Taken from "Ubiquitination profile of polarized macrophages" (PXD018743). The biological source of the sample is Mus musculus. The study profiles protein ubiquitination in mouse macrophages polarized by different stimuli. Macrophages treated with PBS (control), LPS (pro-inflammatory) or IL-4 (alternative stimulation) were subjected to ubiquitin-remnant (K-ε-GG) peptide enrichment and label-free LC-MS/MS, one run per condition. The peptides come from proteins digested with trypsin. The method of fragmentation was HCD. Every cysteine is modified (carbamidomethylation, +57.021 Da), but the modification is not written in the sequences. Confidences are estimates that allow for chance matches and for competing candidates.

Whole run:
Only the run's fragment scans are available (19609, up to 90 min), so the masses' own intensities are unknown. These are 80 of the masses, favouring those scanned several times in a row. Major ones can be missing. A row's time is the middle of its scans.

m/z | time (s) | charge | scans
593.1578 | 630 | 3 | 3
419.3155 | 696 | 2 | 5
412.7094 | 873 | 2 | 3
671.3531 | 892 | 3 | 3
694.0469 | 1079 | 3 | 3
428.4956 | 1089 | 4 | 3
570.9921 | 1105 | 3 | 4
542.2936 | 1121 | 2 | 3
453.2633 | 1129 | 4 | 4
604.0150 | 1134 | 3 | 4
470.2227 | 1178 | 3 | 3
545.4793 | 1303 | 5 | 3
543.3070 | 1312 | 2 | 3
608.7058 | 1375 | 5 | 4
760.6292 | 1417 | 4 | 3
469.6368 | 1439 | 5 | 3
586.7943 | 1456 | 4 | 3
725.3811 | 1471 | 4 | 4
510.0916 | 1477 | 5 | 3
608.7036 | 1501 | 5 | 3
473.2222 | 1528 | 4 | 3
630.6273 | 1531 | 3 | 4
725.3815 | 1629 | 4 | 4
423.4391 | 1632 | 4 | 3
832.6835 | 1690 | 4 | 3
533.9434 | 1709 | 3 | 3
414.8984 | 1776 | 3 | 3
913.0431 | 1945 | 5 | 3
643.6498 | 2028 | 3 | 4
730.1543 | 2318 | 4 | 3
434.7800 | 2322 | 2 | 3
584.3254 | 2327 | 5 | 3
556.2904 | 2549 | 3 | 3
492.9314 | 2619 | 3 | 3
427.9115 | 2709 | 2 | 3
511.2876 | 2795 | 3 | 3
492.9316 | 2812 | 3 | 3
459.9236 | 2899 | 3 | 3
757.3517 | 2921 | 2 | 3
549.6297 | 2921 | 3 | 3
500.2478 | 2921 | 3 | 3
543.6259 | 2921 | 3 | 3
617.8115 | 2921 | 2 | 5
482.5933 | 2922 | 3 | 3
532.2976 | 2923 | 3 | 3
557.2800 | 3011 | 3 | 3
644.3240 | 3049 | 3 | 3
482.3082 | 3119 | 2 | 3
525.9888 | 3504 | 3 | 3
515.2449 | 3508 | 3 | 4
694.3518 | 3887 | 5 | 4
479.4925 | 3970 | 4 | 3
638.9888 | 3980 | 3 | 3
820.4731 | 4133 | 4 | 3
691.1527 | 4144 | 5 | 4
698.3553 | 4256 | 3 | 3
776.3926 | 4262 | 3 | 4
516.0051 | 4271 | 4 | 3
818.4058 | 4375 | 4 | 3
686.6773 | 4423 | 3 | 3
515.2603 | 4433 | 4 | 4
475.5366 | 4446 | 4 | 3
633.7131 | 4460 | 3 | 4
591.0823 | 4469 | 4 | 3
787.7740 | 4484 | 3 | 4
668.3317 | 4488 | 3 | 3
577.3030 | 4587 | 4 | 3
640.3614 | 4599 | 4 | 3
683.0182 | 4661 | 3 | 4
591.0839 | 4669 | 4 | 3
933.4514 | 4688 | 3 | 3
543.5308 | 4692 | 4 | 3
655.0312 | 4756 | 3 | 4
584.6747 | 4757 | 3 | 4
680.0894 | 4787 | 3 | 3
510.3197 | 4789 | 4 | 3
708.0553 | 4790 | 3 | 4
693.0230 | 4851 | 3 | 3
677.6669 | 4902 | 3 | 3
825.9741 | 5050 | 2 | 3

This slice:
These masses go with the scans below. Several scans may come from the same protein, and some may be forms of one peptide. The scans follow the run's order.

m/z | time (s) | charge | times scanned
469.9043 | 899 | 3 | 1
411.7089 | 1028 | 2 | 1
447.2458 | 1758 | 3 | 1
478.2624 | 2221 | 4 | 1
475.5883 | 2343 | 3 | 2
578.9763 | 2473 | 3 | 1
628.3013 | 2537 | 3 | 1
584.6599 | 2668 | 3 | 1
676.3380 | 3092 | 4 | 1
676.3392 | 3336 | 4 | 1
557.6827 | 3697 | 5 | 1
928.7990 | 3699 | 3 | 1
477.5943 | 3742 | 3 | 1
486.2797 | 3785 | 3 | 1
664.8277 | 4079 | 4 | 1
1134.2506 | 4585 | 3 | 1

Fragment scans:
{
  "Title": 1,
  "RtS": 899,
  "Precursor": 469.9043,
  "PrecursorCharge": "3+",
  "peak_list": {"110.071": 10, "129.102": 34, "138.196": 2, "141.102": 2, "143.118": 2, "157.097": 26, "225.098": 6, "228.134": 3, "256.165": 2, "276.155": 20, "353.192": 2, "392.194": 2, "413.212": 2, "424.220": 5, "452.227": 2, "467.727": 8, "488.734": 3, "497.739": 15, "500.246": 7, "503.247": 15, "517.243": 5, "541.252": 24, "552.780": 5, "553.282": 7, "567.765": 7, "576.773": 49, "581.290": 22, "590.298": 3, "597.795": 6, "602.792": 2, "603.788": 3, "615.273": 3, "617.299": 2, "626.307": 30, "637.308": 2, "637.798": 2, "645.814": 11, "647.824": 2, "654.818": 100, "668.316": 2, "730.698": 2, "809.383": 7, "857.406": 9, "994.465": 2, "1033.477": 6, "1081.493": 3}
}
Hits: {"VGVASHK(+114.04)DSHKE": "99%"}
Protein: Protein S100-A8 (S100a8, P27005)
Fragment matches: y2 (276.155) | y3 (413.212) | y4 (500.246) | y5 (615.273) | y6 (857.406) | y7 (994.465) | y7^2 (497.739) | y8 (1081.493) | y8^2 (541.252) | y9^2 (576.773) | y10^2 (626.307) | y11^2 (654.818) | b2 (157.097) | b3 (256.165) | y7-H2O^2 (488.734) | y9-H2O^2 (567.765) | y10-H2O^2 (617.299) | y11-H2O^2 (645.814) | a2 (129.102) | internal SH (225.098) | internal GVA (228.134) | internal SHK (353.192) | H immonium (110.071)

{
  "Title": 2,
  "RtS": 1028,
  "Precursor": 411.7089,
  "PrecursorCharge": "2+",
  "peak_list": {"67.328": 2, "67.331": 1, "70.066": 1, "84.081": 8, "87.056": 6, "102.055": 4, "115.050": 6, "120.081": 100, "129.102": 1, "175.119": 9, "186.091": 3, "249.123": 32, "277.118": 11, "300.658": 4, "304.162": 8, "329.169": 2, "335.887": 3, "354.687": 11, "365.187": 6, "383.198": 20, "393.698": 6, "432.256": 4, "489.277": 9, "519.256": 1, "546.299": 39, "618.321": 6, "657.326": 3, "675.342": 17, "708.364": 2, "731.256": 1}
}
Hits: {"FGVQSER": "70%", "FGVQTDR": "15%", "FENGISR": "10%"}
More than one sequence is compatible with the scan.
Protein: Src substrate cortactin (Cttn, Q60598), if the peptide is right
Fragment matches (best match): y1 (175.119) | y5 (618.321) | y6 (675.342) | b3 (304.162) | b5 (519.256) | y5-H2O^2 (300.658) | y6-H2O (657.326) | y6-H2O^2 (329.169) | E immonium (102.055) | F immonium (120.081)

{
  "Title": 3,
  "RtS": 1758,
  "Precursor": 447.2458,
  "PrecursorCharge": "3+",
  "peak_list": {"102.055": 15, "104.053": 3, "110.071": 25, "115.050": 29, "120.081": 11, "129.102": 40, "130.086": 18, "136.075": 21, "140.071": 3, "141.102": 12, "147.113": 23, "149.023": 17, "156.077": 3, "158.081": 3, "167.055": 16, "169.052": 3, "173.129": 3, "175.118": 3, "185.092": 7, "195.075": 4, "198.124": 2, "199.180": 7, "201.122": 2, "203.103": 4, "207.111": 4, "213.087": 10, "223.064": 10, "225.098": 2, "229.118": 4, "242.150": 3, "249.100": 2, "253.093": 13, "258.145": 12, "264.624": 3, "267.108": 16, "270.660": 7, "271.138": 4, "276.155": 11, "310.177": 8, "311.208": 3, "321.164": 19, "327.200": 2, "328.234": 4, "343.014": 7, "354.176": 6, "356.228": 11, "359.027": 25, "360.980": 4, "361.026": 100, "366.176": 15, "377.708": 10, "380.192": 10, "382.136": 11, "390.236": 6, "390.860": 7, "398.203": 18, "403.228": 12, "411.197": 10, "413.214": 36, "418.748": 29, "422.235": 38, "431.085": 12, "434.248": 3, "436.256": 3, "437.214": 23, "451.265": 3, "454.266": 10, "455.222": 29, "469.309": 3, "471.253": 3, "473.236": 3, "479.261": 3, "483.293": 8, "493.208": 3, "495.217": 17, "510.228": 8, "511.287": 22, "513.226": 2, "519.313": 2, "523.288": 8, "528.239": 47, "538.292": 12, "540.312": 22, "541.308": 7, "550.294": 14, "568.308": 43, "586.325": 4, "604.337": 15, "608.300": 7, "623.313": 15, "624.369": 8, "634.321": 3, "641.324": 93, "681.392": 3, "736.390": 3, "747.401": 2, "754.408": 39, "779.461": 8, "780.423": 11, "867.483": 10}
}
Hits: {"ETK(+114.04)IILDHEK": "99%"}
Protein: Arginine--tRNA ligase, cytoplasmic (Rars1, Q9D0I9)
Fragment matches: y1 (147.113) | y2 (276.155) | y3 (413.214) | y3^2 (207.111) | y4 (528.239) | y4^2 (264.624) | y5 (641.324) | y5^2 (321.164) | y6 (754.408) | y6^2 (377.708) | y7 (867.483) | y7^2 (434.248) | b3 (473.236) | b4 (586.325) | y1-H2O (129.102) | y1-NH3 (130.086) | y2-H2O (258.145) | y4-H2O (510.228) | y5-H2O (623.313) | y6-H2O (736.390) | b2-H2O (213.087) | b3-H2O (455.222) | b4-H2O (568.308) | b5-H2O (681.392) | a1 (102.055) | a2 (203.103) | internal LDH (366.176) | internal DHE (382.136) | internal ILDH (479.261) | internal LDHE (495.217) | H immonium (110.071)

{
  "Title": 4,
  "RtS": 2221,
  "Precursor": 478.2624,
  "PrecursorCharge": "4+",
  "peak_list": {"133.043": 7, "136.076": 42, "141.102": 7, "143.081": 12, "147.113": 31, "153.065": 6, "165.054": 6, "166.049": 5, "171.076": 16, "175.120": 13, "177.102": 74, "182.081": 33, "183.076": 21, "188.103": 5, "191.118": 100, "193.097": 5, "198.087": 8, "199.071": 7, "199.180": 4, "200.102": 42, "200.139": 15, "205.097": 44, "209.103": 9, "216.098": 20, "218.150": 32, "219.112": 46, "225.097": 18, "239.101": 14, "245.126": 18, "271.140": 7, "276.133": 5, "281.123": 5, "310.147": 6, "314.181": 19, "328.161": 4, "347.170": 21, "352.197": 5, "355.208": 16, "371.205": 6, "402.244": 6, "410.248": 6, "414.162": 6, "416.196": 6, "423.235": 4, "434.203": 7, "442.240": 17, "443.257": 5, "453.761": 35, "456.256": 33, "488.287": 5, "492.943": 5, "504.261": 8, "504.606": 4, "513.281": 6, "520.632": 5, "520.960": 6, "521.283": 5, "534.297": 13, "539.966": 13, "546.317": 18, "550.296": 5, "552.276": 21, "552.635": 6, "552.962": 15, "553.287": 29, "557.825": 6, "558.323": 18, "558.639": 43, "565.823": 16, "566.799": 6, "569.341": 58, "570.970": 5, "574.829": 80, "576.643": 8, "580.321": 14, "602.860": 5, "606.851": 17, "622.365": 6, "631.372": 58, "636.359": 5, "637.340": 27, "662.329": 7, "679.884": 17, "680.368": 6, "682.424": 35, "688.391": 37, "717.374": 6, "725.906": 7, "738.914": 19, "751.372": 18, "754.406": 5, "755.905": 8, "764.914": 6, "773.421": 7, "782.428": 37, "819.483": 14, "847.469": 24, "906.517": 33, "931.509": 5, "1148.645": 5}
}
Hits: {"FAQSTNLK(+114.04)SHILTHAK": "99%"}
Protein: Transcriptional repressor protein YY1 (Yy1, Q00899)
Fragment matches: y1 (147.113) | y2 (218.150) | y3 (355.208) | y4 (456.256) | y5 (569.341) | y6 (682.424) | y7 (819.483) | y7^2 (410.248) | y8 (906.517) | y8^2 (453.761) | y9 (1148.645) | y9^2 (574.829) | y10^2 (631.372) | y11^2 (688.391) | y12^2 (738.914) | y12^3 (492.943) | y13^2 (782.428) | b2 (219.112) | b3 (347.170) | b4 (434.203) | y2-H2O (200.139) | y9-H2O^2 (565.823) | y10-H2O^2 (622.365) | y11-NH3^2 (679.884) | y13-H2O^2 (773.421) | b4-H2O (416.196) | a2 (191.118) | internal QS-CO (188.103) | internal QS-H2O (198.087) | internal AQ (200.102) | internal HA (209.103) | internal QS (216.098) | internal SH (225.097) | internal LTH (352.197) | internal LTHA (423.235) | internal LK(+114.04)S (443.257) | internal LK(+114.04)SH (580.321)

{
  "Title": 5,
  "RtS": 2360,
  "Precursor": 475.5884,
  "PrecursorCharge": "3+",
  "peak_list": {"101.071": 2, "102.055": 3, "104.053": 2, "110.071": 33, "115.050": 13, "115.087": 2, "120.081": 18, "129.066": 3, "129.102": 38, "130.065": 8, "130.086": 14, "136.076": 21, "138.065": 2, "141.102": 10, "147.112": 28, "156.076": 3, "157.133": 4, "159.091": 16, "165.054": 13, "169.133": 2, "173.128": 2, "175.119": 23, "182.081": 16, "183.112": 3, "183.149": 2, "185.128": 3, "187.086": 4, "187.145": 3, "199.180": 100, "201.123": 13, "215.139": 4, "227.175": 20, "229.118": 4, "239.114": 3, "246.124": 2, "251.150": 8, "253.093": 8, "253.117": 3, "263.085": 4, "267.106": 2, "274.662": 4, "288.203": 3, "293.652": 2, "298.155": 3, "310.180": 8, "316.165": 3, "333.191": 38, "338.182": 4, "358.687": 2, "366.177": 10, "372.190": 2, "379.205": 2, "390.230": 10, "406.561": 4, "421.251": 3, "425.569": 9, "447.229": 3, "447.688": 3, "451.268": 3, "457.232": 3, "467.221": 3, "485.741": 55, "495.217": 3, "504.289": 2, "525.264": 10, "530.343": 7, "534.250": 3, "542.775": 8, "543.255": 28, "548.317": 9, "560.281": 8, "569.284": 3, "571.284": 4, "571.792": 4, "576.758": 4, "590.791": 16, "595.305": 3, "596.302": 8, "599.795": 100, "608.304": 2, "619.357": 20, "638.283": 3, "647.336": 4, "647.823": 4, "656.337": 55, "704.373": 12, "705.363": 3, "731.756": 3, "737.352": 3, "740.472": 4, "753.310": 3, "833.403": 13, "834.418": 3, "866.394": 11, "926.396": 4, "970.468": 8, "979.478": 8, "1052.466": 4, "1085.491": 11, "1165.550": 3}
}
Hits: {"IILDHEK(+114.04)EWK": "99%"}
Protein: Arginine--tRNA ligase, cytoplasmic (Rars1, Q9D0I9)
Fragment matches: y1 (147.112) | y2 (333.191) | y4 (704.373) | y5 (833.403) | y6 (970.468) | y6^2 (485.741) | y7 (1085.491) | y7^2 (543.255) | y8^2 (599.795) | y9^2 (656.337) | b2 (227.175) | y1-H2O (129.102) | y1-NH3 (130.086) | y2-NH3 (316.165) | y7-H2O^2 (534.250) | y8-H2O^2 (590.791) | y9-H2O^2 (647.336) | y9-NH3^2 (647.823) | a2 (199.180) | internal LD-CO (201.123) | internal LD (229.118) | internal HE-CO (239.114) | internal DH (253.093) | internal HE (267.106) | internal LDH (366.177) | internal EK(+114.04) (372.190) | internal LDHE (495.217) | internal HEK(+114.04)E (638.283) | E immonium (102.055) | H immonium (110.071) | W immonium (159.091)

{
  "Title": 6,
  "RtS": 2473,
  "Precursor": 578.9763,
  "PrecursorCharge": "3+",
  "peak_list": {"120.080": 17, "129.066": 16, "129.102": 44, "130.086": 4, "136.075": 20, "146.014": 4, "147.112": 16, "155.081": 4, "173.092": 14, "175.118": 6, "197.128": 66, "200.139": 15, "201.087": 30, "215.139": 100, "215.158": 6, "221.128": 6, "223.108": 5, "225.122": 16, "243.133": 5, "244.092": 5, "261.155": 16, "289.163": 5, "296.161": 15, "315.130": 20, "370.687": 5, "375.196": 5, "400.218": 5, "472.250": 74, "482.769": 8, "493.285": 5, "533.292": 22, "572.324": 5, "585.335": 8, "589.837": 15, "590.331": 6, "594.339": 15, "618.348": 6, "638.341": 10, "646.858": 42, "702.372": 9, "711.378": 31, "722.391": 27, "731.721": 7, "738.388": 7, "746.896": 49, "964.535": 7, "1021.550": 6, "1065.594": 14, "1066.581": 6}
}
Hits: {"EIAENITK(+114.04)HLPNNK": "99%"}
Protein: Arginine--tRNA ligase, cytoplasmic (Rars1, Q9D0I9)
Fragment matches: y1 (147.112) | y2 (261.155) | y3 (375.196) | y4 (472.250) | y5 (585.335) | y6 (722.391) | y7 (964.535) | y7^2 (482.769) | y8^2 (533.292) | y9^2 (589.837) | y10^2 (646.858) | y11^2 (711.378) | y12^2 (746.896) | b2 (243.133) | y1-H2O (129.102) | y1-NH3 (130.086) | y10-NH3^2 (638.341) | y11-H2O^2 (702.372) | y12-NH3^2 (738.388) | b2-H2O (225.122) | b3-H2O (296.161) | a2 (215.139) | internal AE-CO (173.092) | internal AE (201.087) | internal EN (244.092) | internal AEN (315.130) | internal K(+114.04)HL (493.285)

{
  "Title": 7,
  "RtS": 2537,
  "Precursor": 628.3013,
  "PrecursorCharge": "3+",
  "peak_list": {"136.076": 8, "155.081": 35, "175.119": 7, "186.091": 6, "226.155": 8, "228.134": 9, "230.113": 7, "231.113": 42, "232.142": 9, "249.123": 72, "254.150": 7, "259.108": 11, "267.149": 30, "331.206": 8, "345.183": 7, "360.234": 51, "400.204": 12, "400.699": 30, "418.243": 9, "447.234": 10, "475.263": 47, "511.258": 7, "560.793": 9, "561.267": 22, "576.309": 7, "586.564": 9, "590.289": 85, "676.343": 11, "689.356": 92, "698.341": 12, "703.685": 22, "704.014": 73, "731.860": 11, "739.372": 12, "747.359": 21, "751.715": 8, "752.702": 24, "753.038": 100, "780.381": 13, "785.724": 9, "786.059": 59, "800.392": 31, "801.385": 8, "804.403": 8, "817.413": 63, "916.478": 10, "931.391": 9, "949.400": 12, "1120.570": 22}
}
Hits: {"EFEDK(+114.04)GFVQVDDGRK": "99%"}
Protein: Arginine--tRNA ligase, cytoplasmic (Rars1, Q9D0I9)
Fragment matches: y3 (360.234) | y4 (475.263) | y5 (590.289) | y6 (689.356) | y6^2 (345.183) | y7 (817.413) | y8 (916.478) | y10 (1120.570) | y10^2 (560.793) | y12^2 (739.372) | y7-NH3 (800.392) | y7-H2O^2 (400.204) | y7-NH3^2 (400.699) | b2-H2O (259.108) | b7-H2O (949.400) | a2 (249.123) | internal VQ (228.134) | internal K(+114.04)GF (447.234)

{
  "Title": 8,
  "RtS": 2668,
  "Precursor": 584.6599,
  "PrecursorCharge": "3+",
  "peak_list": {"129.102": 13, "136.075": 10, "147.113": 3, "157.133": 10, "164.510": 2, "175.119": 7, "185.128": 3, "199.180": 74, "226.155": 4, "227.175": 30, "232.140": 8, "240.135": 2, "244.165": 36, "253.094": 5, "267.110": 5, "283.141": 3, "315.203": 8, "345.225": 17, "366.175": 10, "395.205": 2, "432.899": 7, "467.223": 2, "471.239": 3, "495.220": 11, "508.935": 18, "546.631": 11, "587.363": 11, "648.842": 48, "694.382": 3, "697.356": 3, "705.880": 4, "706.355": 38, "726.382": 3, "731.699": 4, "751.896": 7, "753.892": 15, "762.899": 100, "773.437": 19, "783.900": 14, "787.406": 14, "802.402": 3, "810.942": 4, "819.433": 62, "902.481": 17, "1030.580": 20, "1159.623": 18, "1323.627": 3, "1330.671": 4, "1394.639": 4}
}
Hits: {"IILDHEKEWK(+114.04)LGR isolated at M+1": "99%"}
Protein: Arginine--tRNA ligase, cytoplasmic (Rars1, Q9D0I9)
Fragment matches: y1 (175.119) | y2 (232.140) | y3 (345.225) | y4 (587.363) | y5 (773.437) | y6 (902.481) | y7 (1030.580) | y8 (1159.623) | y9^2 (648.842) | y10^2 (706.355) | y10^3 (471.239) | y11^2 (762.899) | y11^3 (508.935) | y12^2 (819.433) | y12^3 (546.631) | b2 (227.175) | y10-H2O^2 (697.356) | y11-H2O^2 (753.892) | b11-NH3^2 (751.896) | a2 (199.180) | internal DH (253.094) | internal HE (267.110) | internal LDH (366.175) | internal HEK (395.205) | internal LDHE (495.220)

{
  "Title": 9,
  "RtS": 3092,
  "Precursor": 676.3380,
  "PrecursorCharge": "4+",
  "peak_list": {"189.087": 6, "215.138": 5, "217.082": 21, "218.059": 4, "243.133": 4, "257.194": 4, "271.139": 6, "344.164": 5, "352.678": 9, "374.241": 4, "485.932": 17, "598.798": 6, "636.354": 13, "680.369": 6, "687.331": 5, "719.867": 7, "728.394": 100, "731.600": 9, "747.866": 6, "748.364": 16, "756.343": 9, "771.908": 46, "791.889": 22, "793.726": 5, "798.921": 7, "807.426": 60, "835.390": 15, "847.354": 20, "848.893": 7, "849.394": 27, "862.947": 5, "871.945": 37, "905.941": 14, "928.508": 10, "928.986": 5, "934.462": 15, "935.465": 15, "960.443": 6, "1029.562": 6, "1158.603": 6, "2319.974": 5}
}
Hits: {"LK(+114.04)NCGCLEASPSLEQLREENLK": "90%"}
Protein: Arginine--tRNA ligase, cytoplasmic (Rars1, Q9D0I9)
Fragment matches: y3 (374.241) | y8 (1029.562) | y9 (1158.603) | y10^2 (636.354) | y12^2 (728.394) | y12^3 (485.932) | y13^2 (771.908) | y14^2 (807.426) | y15^2 (871.945) | y16^2 (928.508) | b5 (687.331) | b5^2 (344.164) | b6 (847.354) | b7 (960.443) | y12-NH3^2 (719.867) | y14-NH3^2 (798.921) | y15-H2O^2 (862.947) | internal LE-CO (215.138) | internal CG (218.059) | internal LE (243.133)

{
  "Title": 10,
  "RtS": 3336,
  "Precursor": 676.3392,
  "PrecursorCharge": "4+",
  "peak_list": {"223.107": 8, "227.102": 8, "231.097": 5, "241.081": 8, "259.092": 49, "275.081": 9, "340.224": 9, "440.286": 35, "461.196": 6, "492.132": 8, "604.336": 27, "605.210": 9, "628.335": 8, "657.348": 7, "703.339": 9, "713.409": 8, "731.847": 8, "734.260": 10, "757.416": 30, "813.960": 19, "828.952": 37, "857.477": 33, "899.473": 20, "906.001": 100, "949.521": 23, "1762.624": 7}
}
Hits: {"NCGCLEASPSLEQLREENLK(+114.04)LK": "85%"}
Protein: Arginine--tRNA ligase, cytoplasmic (Rars1, Q9D0I9)
Fragment matches: y11^2 (757.416) | y12^2 (813.960) | y13^2 (857.477) | y14^2 (906.001) | y14^3 (604.336) | y15^2 (949.521) | b2 (275.081) | b4 (492.132) | b5 (605.210) | b6 (734.260) | internal EE-CO (231.097) | internal EE-H2O (241.081) | internal EE (259.092)

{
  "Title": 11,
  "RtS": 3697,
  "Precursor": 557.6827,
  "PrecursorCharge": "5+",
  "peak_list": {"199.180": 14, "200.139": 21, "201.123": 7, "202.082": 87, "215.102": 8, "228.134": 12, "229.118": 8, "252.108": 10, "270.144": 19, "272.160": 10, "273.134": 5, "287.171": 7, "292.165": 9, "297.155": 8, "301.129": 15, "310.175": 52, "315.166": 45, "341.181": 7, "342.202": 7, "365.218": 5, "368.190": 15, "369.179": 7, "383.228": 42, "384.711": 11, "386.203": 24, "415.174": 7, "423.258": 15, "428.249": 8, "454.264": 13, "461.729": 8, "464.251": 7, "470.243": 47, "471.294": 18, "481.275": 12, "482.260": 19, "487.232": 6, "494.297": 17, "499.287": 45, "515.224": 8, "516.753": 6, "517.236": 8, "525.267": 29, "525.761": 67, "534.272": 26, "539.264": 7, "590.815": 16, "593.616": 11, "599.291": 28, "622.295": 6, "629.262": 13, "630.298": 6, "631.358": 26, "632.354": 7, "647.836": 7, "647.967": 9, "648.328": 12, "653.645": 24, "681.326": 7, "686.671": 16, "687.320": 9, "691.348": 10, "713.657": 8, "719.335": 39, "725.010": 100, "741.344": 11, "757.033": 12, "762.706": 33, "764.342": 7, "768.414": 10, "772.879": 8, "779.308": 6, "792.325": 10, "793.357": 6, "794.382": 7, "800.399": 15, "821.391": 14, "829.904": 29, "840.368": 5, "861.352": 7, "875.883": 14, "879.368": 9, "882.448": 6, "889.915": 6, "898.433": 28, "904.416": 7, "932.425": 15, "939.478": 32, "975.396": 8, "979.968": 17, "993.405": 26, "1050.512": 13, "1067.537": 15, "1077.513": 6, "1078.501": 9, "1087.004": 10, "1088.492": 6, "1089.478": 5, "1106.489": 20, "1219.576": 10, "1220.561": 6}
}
Hits: {"ALSNLIDVYHNYSNIQGNHHALYK": "99%"}
Protein: Protein S100-A8 (S100a8, P27005)
Fragment matches: y2 (310.175) | y3 (423.258) | y4 (494.297) | y5 (631.358) | y6 (768.414) | y6^2 (384.711) | y7 (882.448) | y8 (939.478) | y8^2 (470.243) | y9 (1067.537) | y9^2 (534.272) | y10^2 (590.815) | y11^2 (647.836) | y12^2 (691.348) | y13^2 (772.879) | y14^2 (829.904) | y15^2 (898.433) | y15^3 (599.291) | y16^2 (979.968) | y16^3 (653.645) | y17^3 (686.671) | y18^2 (1087.004) | y18^3 (725.010) | y19^3 (762.706) | y20^3 (800.399) | b3 (272.160) | b4 (386.203) | b5 (499.287) | b19^2 (1077.513) | y2-H2O (292.165) | y8-NH3^2 (461.729) | y9-NH3 (1050.512) | y9-NH3^2 (525.761) | y14-NH3^2 (821.391) | y15-NH3^2 (889.915) | y18-NH3^2 (1078.501) | b4-H2O (368.190) | b4-NH3 (369.179) | b5-H2O (481.275) | b5-NH3 (482.260) | b14-NH3^2 (794.382) | a5 (471.294) | internal NL-CO (200.139) | internal LS (201.123) | internal SN (202.082) | internal DV (215.102) | internal NL (228.134) | internal ID (229.118) | internal HN (252.108) | internal YH-CO (273.134) | internal LSN-H2O (297.155) | internal YH (301.129) | internal LSN (315.166) | internal LID (342.202) | internal YHN (415.174) | internal LSNL (428.249) | internal DVYH (515.224)

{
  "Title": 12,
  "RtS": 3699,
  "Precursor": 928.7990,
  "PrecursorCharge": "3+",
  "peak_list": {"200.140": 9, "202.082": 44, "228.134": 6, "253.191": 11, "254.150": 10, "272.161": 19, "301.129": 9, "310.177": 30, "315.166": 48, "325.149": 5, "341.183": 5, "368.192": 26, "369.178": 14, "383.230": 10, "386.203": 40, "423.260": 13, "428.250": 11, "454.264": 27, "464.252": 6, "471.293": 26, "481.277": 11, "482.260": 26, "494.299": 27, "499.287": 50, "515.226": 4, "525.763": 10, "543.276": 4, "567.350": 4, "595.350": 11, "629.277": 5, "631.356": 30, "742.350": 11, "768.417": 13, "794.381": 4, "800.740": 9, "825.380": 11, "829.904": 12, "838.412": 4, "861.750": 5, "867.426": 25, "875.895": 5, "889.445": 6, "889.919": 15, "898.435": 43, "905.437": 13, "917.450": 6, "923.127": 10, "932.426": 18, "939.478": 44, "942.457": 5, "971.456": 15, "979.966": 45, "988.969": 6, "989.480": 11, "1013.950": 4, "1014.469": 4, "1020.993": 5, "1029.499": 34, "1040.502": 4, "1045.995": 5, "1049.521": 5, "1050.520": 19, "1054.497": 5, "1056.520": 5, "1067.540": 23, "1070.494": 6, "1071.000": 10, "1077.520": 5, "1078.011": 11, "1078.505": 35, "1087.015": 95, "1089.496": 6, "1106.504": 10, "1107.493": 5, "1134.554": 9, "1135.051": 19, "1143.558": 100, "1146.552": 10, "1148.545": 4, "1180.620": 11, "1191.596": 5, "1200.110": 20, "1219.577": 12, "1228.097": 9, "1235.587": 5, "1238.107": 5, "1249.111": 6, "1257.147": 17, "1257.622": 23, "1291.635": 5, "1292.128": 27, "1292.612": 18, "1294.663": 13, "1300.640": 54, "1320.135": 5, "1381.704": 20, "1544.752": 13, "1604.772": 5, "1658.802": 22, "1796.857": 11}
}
Same neutral mass as scan 11, in a different charge state and at about the same time. Shared peaks include scan 11's y5, y6, y8, y9, y14^2, y15^2, y16^2 and y18^2.
Hits: {"ALSNLIDVYHNYSNIQGNHHALYK": "99%"}
Protein: Protein S100-A8 (S100a8, P27005)
Fragment matches: y2 (310.177) | y3 (423.260) | y4 (494.299) | y5 (631.356) | y6 (768.417) | y8 (939.478) | y9 (1067.540) | y10 (1180.620) | y11 (1294.663) | y12 (1381.704) | y13 (1544.752) | y14 (1658.802) | y14^2 (829.904) | y15^2 (898.435) | y16^2 (979.966) | y17^2 (1029.499) | y18^2 (1087.015) | y19^2 (1143.558) | y20^2 (1200.110) | y21^3 (838.412) | y22^2 (1300.640) | y22^3 (867.426) | b3 (272.161) | b4 (386.203) | b5 (499.287) | b14 (1604.772) | b19^2 (1077.520) | b22^2 (1238.107) | y9-NH3 (1050.520) | y9-NH3^2 (525.763) | y15-NH3^2 (889.919) | y16-NH3^2 (971.456) | y17-NH3^2 (1020.993) | y18-H2O^2 (1078.011) | y18-NH3^2 (1078.505) | y19-H2O^2 (1134.554) | y19-NH3^2 (1135.051) | y20-NH3^2 (1191.596) | y22-H2O^2 (1291.635) | y22-NH3^2 (1292.128) | b3-H2O (254.150) | b4-H2O (368.192) | b4-NH3 (369.178) | b5-H2O (481.277) | b5-NH3 (482.260) | b6-NH3 (595.350) | b14-NH3^2 (794.381) | a5 (471.293) | precursor-NH3^3 (923.127) | internal NL-CO (200.140) | internal SN (202.082) | internal NL (228.134) | internal YH (301.129) | internal LSN (315.166) | internal LSNL (428.250) | internal DVYH (515.226)

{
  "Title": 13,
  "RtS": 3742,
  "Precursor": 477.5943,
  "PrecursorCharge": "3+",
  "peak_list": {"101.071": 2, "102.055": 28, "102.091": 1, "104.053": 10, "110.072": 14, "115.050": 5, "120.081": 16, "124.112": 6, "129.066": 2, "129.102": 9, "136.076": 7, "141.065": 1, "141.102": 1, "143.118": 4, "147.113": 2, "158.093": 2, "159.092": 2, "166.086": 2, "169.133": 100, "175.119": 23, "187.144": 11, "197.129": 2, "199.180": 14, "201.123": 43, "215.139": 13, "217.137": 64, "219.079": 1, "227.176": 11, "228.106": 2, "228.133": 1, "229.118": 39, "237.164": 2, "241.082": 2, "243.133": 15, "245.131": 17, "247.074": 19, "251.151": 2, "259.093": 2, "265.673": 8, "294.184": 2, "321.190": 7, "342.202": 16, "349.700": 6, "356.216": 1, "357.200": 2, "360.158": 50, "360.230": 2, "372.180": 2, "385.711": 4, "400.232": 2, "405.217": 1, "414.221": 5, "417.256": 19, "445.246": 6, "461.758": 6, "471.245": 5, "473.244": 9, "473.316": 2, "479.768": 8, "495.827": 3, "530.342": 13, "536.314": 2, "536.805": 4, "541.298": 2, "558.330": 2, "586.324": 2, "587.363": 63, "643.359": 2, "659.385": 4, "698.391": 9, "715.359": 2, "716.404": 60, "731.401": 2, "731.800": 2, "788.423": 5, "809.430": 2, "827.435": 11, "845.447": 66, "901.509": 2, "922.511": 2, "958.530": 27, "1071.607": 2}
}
Hits: {"LMDLLEEGLK(+114.04)R": "99%"}
Protein: Arginine--tRNA ligase, cytoplasmic (Rars1, Q9D0I9)
Fragment matches: y1 (175.119) | y2 (417.256) | y3 (530.342) | y3^2 (265.673) | y4 (587.363) | y4^2 (294.184) | y5 (716.404) | y6 (845.447) | y7 (958.530) | y7^2 (479.768) | y8 (1071.607) | y8^2 (536.314) | b2 (245.131) | b3 (360.158) | b4 (473.244) | b5 (586.324) | y1-NH3 (158.093) | y2-NH3 (400.232) | y5-H2O (698.391) | y5-H2O^2 (349.700) | y6-H2O (827.435) | y6-H2O^2 (414.221) | a2 (217.137) | a4 (445.246) | a5 (558.330) | internal LL-CO (199.180) | internal DL-CO (201.123) | internal LE-CO (215.139) | internal MD-CO (219.079) | internal LL (227.176) | internal DL (229.118) | internal EE-H2O (241.082) | internal LE (243.133) | internal MD (247.074) | internal EE (259.093) | internal DLL (342.202) | internal LLE (356.216) | internal DLLE (471.245) | E immonium (102.055) | M immonium (104.053)

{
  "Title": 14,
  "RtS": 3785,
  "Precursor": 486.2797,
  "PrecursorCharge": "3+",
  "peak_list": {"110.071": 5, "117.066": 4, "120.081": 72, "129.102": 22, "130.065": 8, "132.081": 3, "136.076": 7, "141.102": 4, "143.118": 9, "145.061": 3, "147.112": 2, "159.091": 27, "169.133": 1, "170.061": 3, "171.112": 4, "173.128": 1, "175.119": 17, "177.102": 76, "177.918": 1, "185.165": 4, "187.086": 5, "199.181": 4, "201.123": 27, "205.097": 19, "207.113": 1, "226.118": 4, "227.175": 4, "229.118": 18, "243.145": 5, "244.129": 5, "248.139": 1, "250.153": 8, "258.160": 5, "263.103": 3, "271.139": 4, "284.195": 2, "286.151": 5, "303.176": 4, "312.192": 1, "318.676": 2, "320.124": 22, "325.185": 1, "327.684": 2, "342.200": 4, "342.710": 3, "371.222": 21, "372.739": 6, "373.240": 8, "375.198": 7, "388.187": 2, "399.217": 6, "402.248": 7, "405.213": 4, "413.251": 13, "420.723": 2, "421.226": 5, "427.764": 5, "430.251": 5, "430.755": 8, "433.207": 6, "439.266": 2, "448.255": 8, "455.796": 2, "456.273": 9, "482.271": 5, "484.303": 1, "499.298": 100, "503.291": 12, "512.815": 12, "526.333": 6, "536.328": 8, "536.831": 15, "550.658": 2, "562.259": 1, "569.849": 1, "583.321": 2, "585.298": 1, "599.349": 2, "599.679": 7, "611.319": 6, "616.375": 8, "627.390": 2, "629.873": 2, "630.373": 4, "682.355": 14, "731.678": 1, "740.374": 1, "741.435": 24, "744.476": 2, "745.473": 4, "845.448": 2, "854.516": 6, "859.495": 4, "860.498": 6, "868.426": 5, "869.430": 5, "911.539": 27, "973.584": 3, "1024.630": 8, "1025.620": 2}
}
Hits: {"GFDILGIK(+114.04)PVQR": "99%"}
Protein: Arginine--tRNA ligase, cytoplasmic (Rars1, Q9D0I9)
Fragment matches: y1 (175.119) | y2 (303.176) | y3 (402.248) | y4 (499.298) | y4^2 (250.153) | y5 (741.435) | y5^2 (371.222) | y6 (854.516) | y6^2 (427.764) | y7 (911.539) | y7^2 (456.273) | y8 (1024.630) | y8^2 (512.815) | b2 (205.097) | b3 (320.124) | b4 (433.207) | y2-NH3 (286.151) | y4-NH3 (482.271) | b2-H2O (187.086) | b6-H2O (585.298) | a2 (177.102) | a4 (405.213) | internal LG-CO (143.118) | internal LG (171.112) | internal IL-CO (199.181) | internal DI-CO (201.123) | internal IL (227.175) | internal DI (229.118) | internal FD (263.103) | internal ILG (284.195) | internal PVQ (325.185) | internal DIL (342.200) | internal GIK(+114.04) (413.251) | internal K(+114.04)PV (439.266) | internal LGIK(+114.04) (526.333) | F immonium (120.081)

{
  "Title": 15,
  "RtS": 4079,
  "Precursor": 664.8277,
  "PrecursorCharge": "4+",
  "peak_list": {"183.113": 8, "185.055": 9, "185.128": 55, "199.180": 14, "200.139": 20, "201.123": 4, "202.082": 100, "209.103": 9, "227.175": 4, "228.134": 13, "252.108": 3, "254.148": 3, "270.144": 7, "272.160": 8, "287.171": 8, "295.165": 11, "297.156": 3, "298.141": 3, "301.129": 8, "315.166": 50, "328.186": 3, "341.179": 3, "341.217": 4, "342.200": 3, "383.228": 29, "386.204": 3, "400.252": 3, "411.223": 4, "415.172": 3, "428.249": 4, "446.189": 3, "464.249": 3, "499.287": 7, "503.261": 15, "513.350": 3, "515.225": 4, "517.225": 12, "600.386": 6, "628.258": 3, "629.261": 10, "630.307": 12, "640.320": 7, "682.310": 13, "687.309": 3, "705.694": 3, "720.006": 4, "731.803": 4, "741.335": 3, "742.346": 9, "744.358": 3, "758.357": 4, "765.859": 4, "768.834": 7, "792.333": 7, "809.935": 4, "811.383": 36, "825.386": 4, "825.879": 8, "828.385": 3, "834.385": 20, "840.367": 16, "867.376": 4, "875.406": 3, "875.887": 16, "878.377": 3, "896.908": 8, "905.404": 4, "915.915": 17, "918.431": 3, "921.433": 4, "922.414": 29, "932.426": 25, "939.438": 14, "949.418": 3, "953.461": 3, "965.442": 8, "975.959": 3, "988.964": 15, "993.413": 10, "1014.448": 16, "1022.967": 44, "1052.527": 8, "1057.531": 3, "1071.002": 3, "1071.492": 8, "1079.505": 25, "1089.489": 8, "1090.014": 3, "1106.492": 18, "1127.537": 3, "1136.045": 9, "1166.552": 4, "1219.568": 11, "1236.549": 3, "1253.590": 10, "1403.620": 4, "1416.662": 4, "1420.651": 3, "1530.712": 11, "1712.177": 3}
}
Relative to scan 12, this peptide measures about 128.09 Da lighter. Recurring here: that scan's b3, b4 and b5. Shifted by that mass: that scan's y3 to 295.165 (y2 here), y5 to 503.261 (y4 here), y6 to 640.320 (y5 here), y8 to 811.383 (y7 here), y9 to 939.438 (y8 here).
Hits: {"ALSNLIDVYHNYSNIQGNHHALY": "99%"}
Protein: Protein S100-A8 (S100a8, P27005)
Fragment matches: y2 (295.165) | y4 (503.261) | y5 (640.320) | y7 (811.383) | y8 (939.438) | y9 (1052.527) | y11 (1253.590) | y12 (1416.662) | y13 (1530.712) | y13^2 (765.859) | y14^2 (834.385) | y15^2 (915.915) | y16^2 (965.442) | y17^2 (1022.967) | y17^3 (682.310) | y18^2 (1079.505) | y18^3 (720.006) | y19^2 (1136.045) | b2 (185.128) | b3 (272.160) | b4 (386.204) | b5 (499.287) | y8-NH3 (922.414) | y14-H2O^2 (825.386) | y14-NH3^2 (825.879) | y17-NH3^2 (1014.448) | y18-NH3^2 (1071.002) | y19-NH3^2 (1127.537) | b3-H2O (254.148) | internal LSN-H2O (297.156) | internal LSN (315.166) | internal IDV (328.186) | internal NLI (341.217) | internal LID (342.200) | internal YHN (415.172) | internal LSNL (428.249) | internal GNHH (446.189) | internal DVYH (515.225)

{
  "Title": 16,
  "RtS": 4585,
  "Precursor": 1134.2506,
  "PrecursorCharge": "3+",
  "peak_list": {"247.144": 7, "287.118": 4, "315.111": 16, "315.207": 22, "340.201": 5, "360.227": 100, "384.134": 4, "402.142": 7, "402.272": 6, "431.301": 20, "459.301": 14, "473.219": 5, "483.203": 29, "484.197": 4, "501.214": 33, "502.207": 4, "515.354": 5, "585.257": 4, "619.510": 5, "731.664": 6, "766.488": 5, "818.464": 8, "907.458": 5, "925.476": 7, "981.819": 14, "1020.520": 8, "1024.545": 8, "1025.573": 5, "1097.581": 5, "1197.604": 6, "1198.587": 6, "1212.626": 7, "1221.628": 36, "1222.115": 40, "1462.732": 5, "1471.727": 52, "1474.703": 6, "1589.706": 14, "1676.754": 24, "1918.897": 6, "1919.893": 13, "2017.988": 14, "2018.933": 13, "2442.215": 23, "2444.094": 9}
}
Hits: {"IVFVPGCSVPLTIVK(+114.04)SDGGYTYDTSDLAAIK": "90%"}
Protein: Arginine--tRNA ligase, cytoplasmic (Rars1, Q9D0I9)
Fragment matches: y4 (402.272) | y5 (515.354) | y8 (818.464) | y11 (1197.604) | y14 (1474.703) | y15 (1589.706) | y16 (1676.754) | y17 (1918.897) | y18 (2017.988) | y22 (2442.215) | y22^2 (1221.628) | y27^2 (1471.727) | b3 (360.227) | b4 (459.301) | y22-H2O^2 (1212.626) | y27-H2O^2 (1462.732) | a4 (431.301) | internal VF (247.144) | internal PGC (315.111) | internal PGCS (402.142) | internal PGCSV (501.214) | y17 isotope (1919.893)

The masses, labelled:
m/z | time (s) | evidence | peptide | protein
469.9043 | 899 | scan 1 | VGVASHK(+114.04)DSHKE | S100a8
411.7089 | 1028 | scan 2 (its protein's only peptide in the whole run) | FGVQSER (uncertain) | Cttn, if the peptide is right (rests on one peptide)
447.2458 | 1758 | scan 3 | ETK(+114.04)IILDHEK | Rars1
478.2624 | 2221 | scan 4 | FAQSTNLK(+114.04)SHILTHAK | Yy1
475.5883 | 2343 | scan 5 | IILDHEK(+114.04)EWK | Rars1
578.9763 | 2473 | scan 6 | EIAENITK(+114.04)HLPNNK | Rars1
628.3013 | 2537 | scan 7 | EFEDK(+114.04)GFVQVDDGRK | Rars1
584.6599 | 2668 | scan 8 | IILDHEKEWK(+114.04)LGR isolated at M+1 | Rars1
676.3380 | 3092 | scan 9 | LK(+114.04)NCGCLEASPSLEQLREENLK | Rars1
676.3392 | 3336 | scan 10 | NCGCLEASPSLEQLREENLK(+114.04)LK | Rars1
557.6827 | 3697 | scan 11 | ALSNLIDVYHNYSNIQGNHHALYK | S100a8
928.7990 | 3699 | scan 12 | ALSNLIDVYHNYSNIQGNHHALYK | S100a8
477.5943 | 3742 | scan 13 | LMDLLEEGLK(+114.04)R | Rars1
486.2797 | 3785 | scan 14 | GFDILGIK(+114.04)PVQR | Rars1
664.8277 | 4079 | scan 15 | ALSNLIDVYHNYSNIQGNHHALY | S100a8
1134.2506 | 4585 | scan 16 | IVFVPGCSVPLTIVK(+114.04)SDGGYTYDTSDLAAIK | Rars1

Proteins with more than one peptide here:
- Scans 1, 11, 12 and 15: 3 peptides of Protein S100-A8 (S100a8, P27005). These scans cover residues 8-31 and 78-89 of its 89 residues.
- Scans 3, 5, 6, 7, 8, 9, 10, 13, 14 and 16: 10 peptides of Arginine--tRNA ligase, cytoplasmic (Rars1, Q9D0I9). These scans cover residues 29-52, 136-149, 348-393, 462-472, 561-576 and 648-659 of its 660 residues.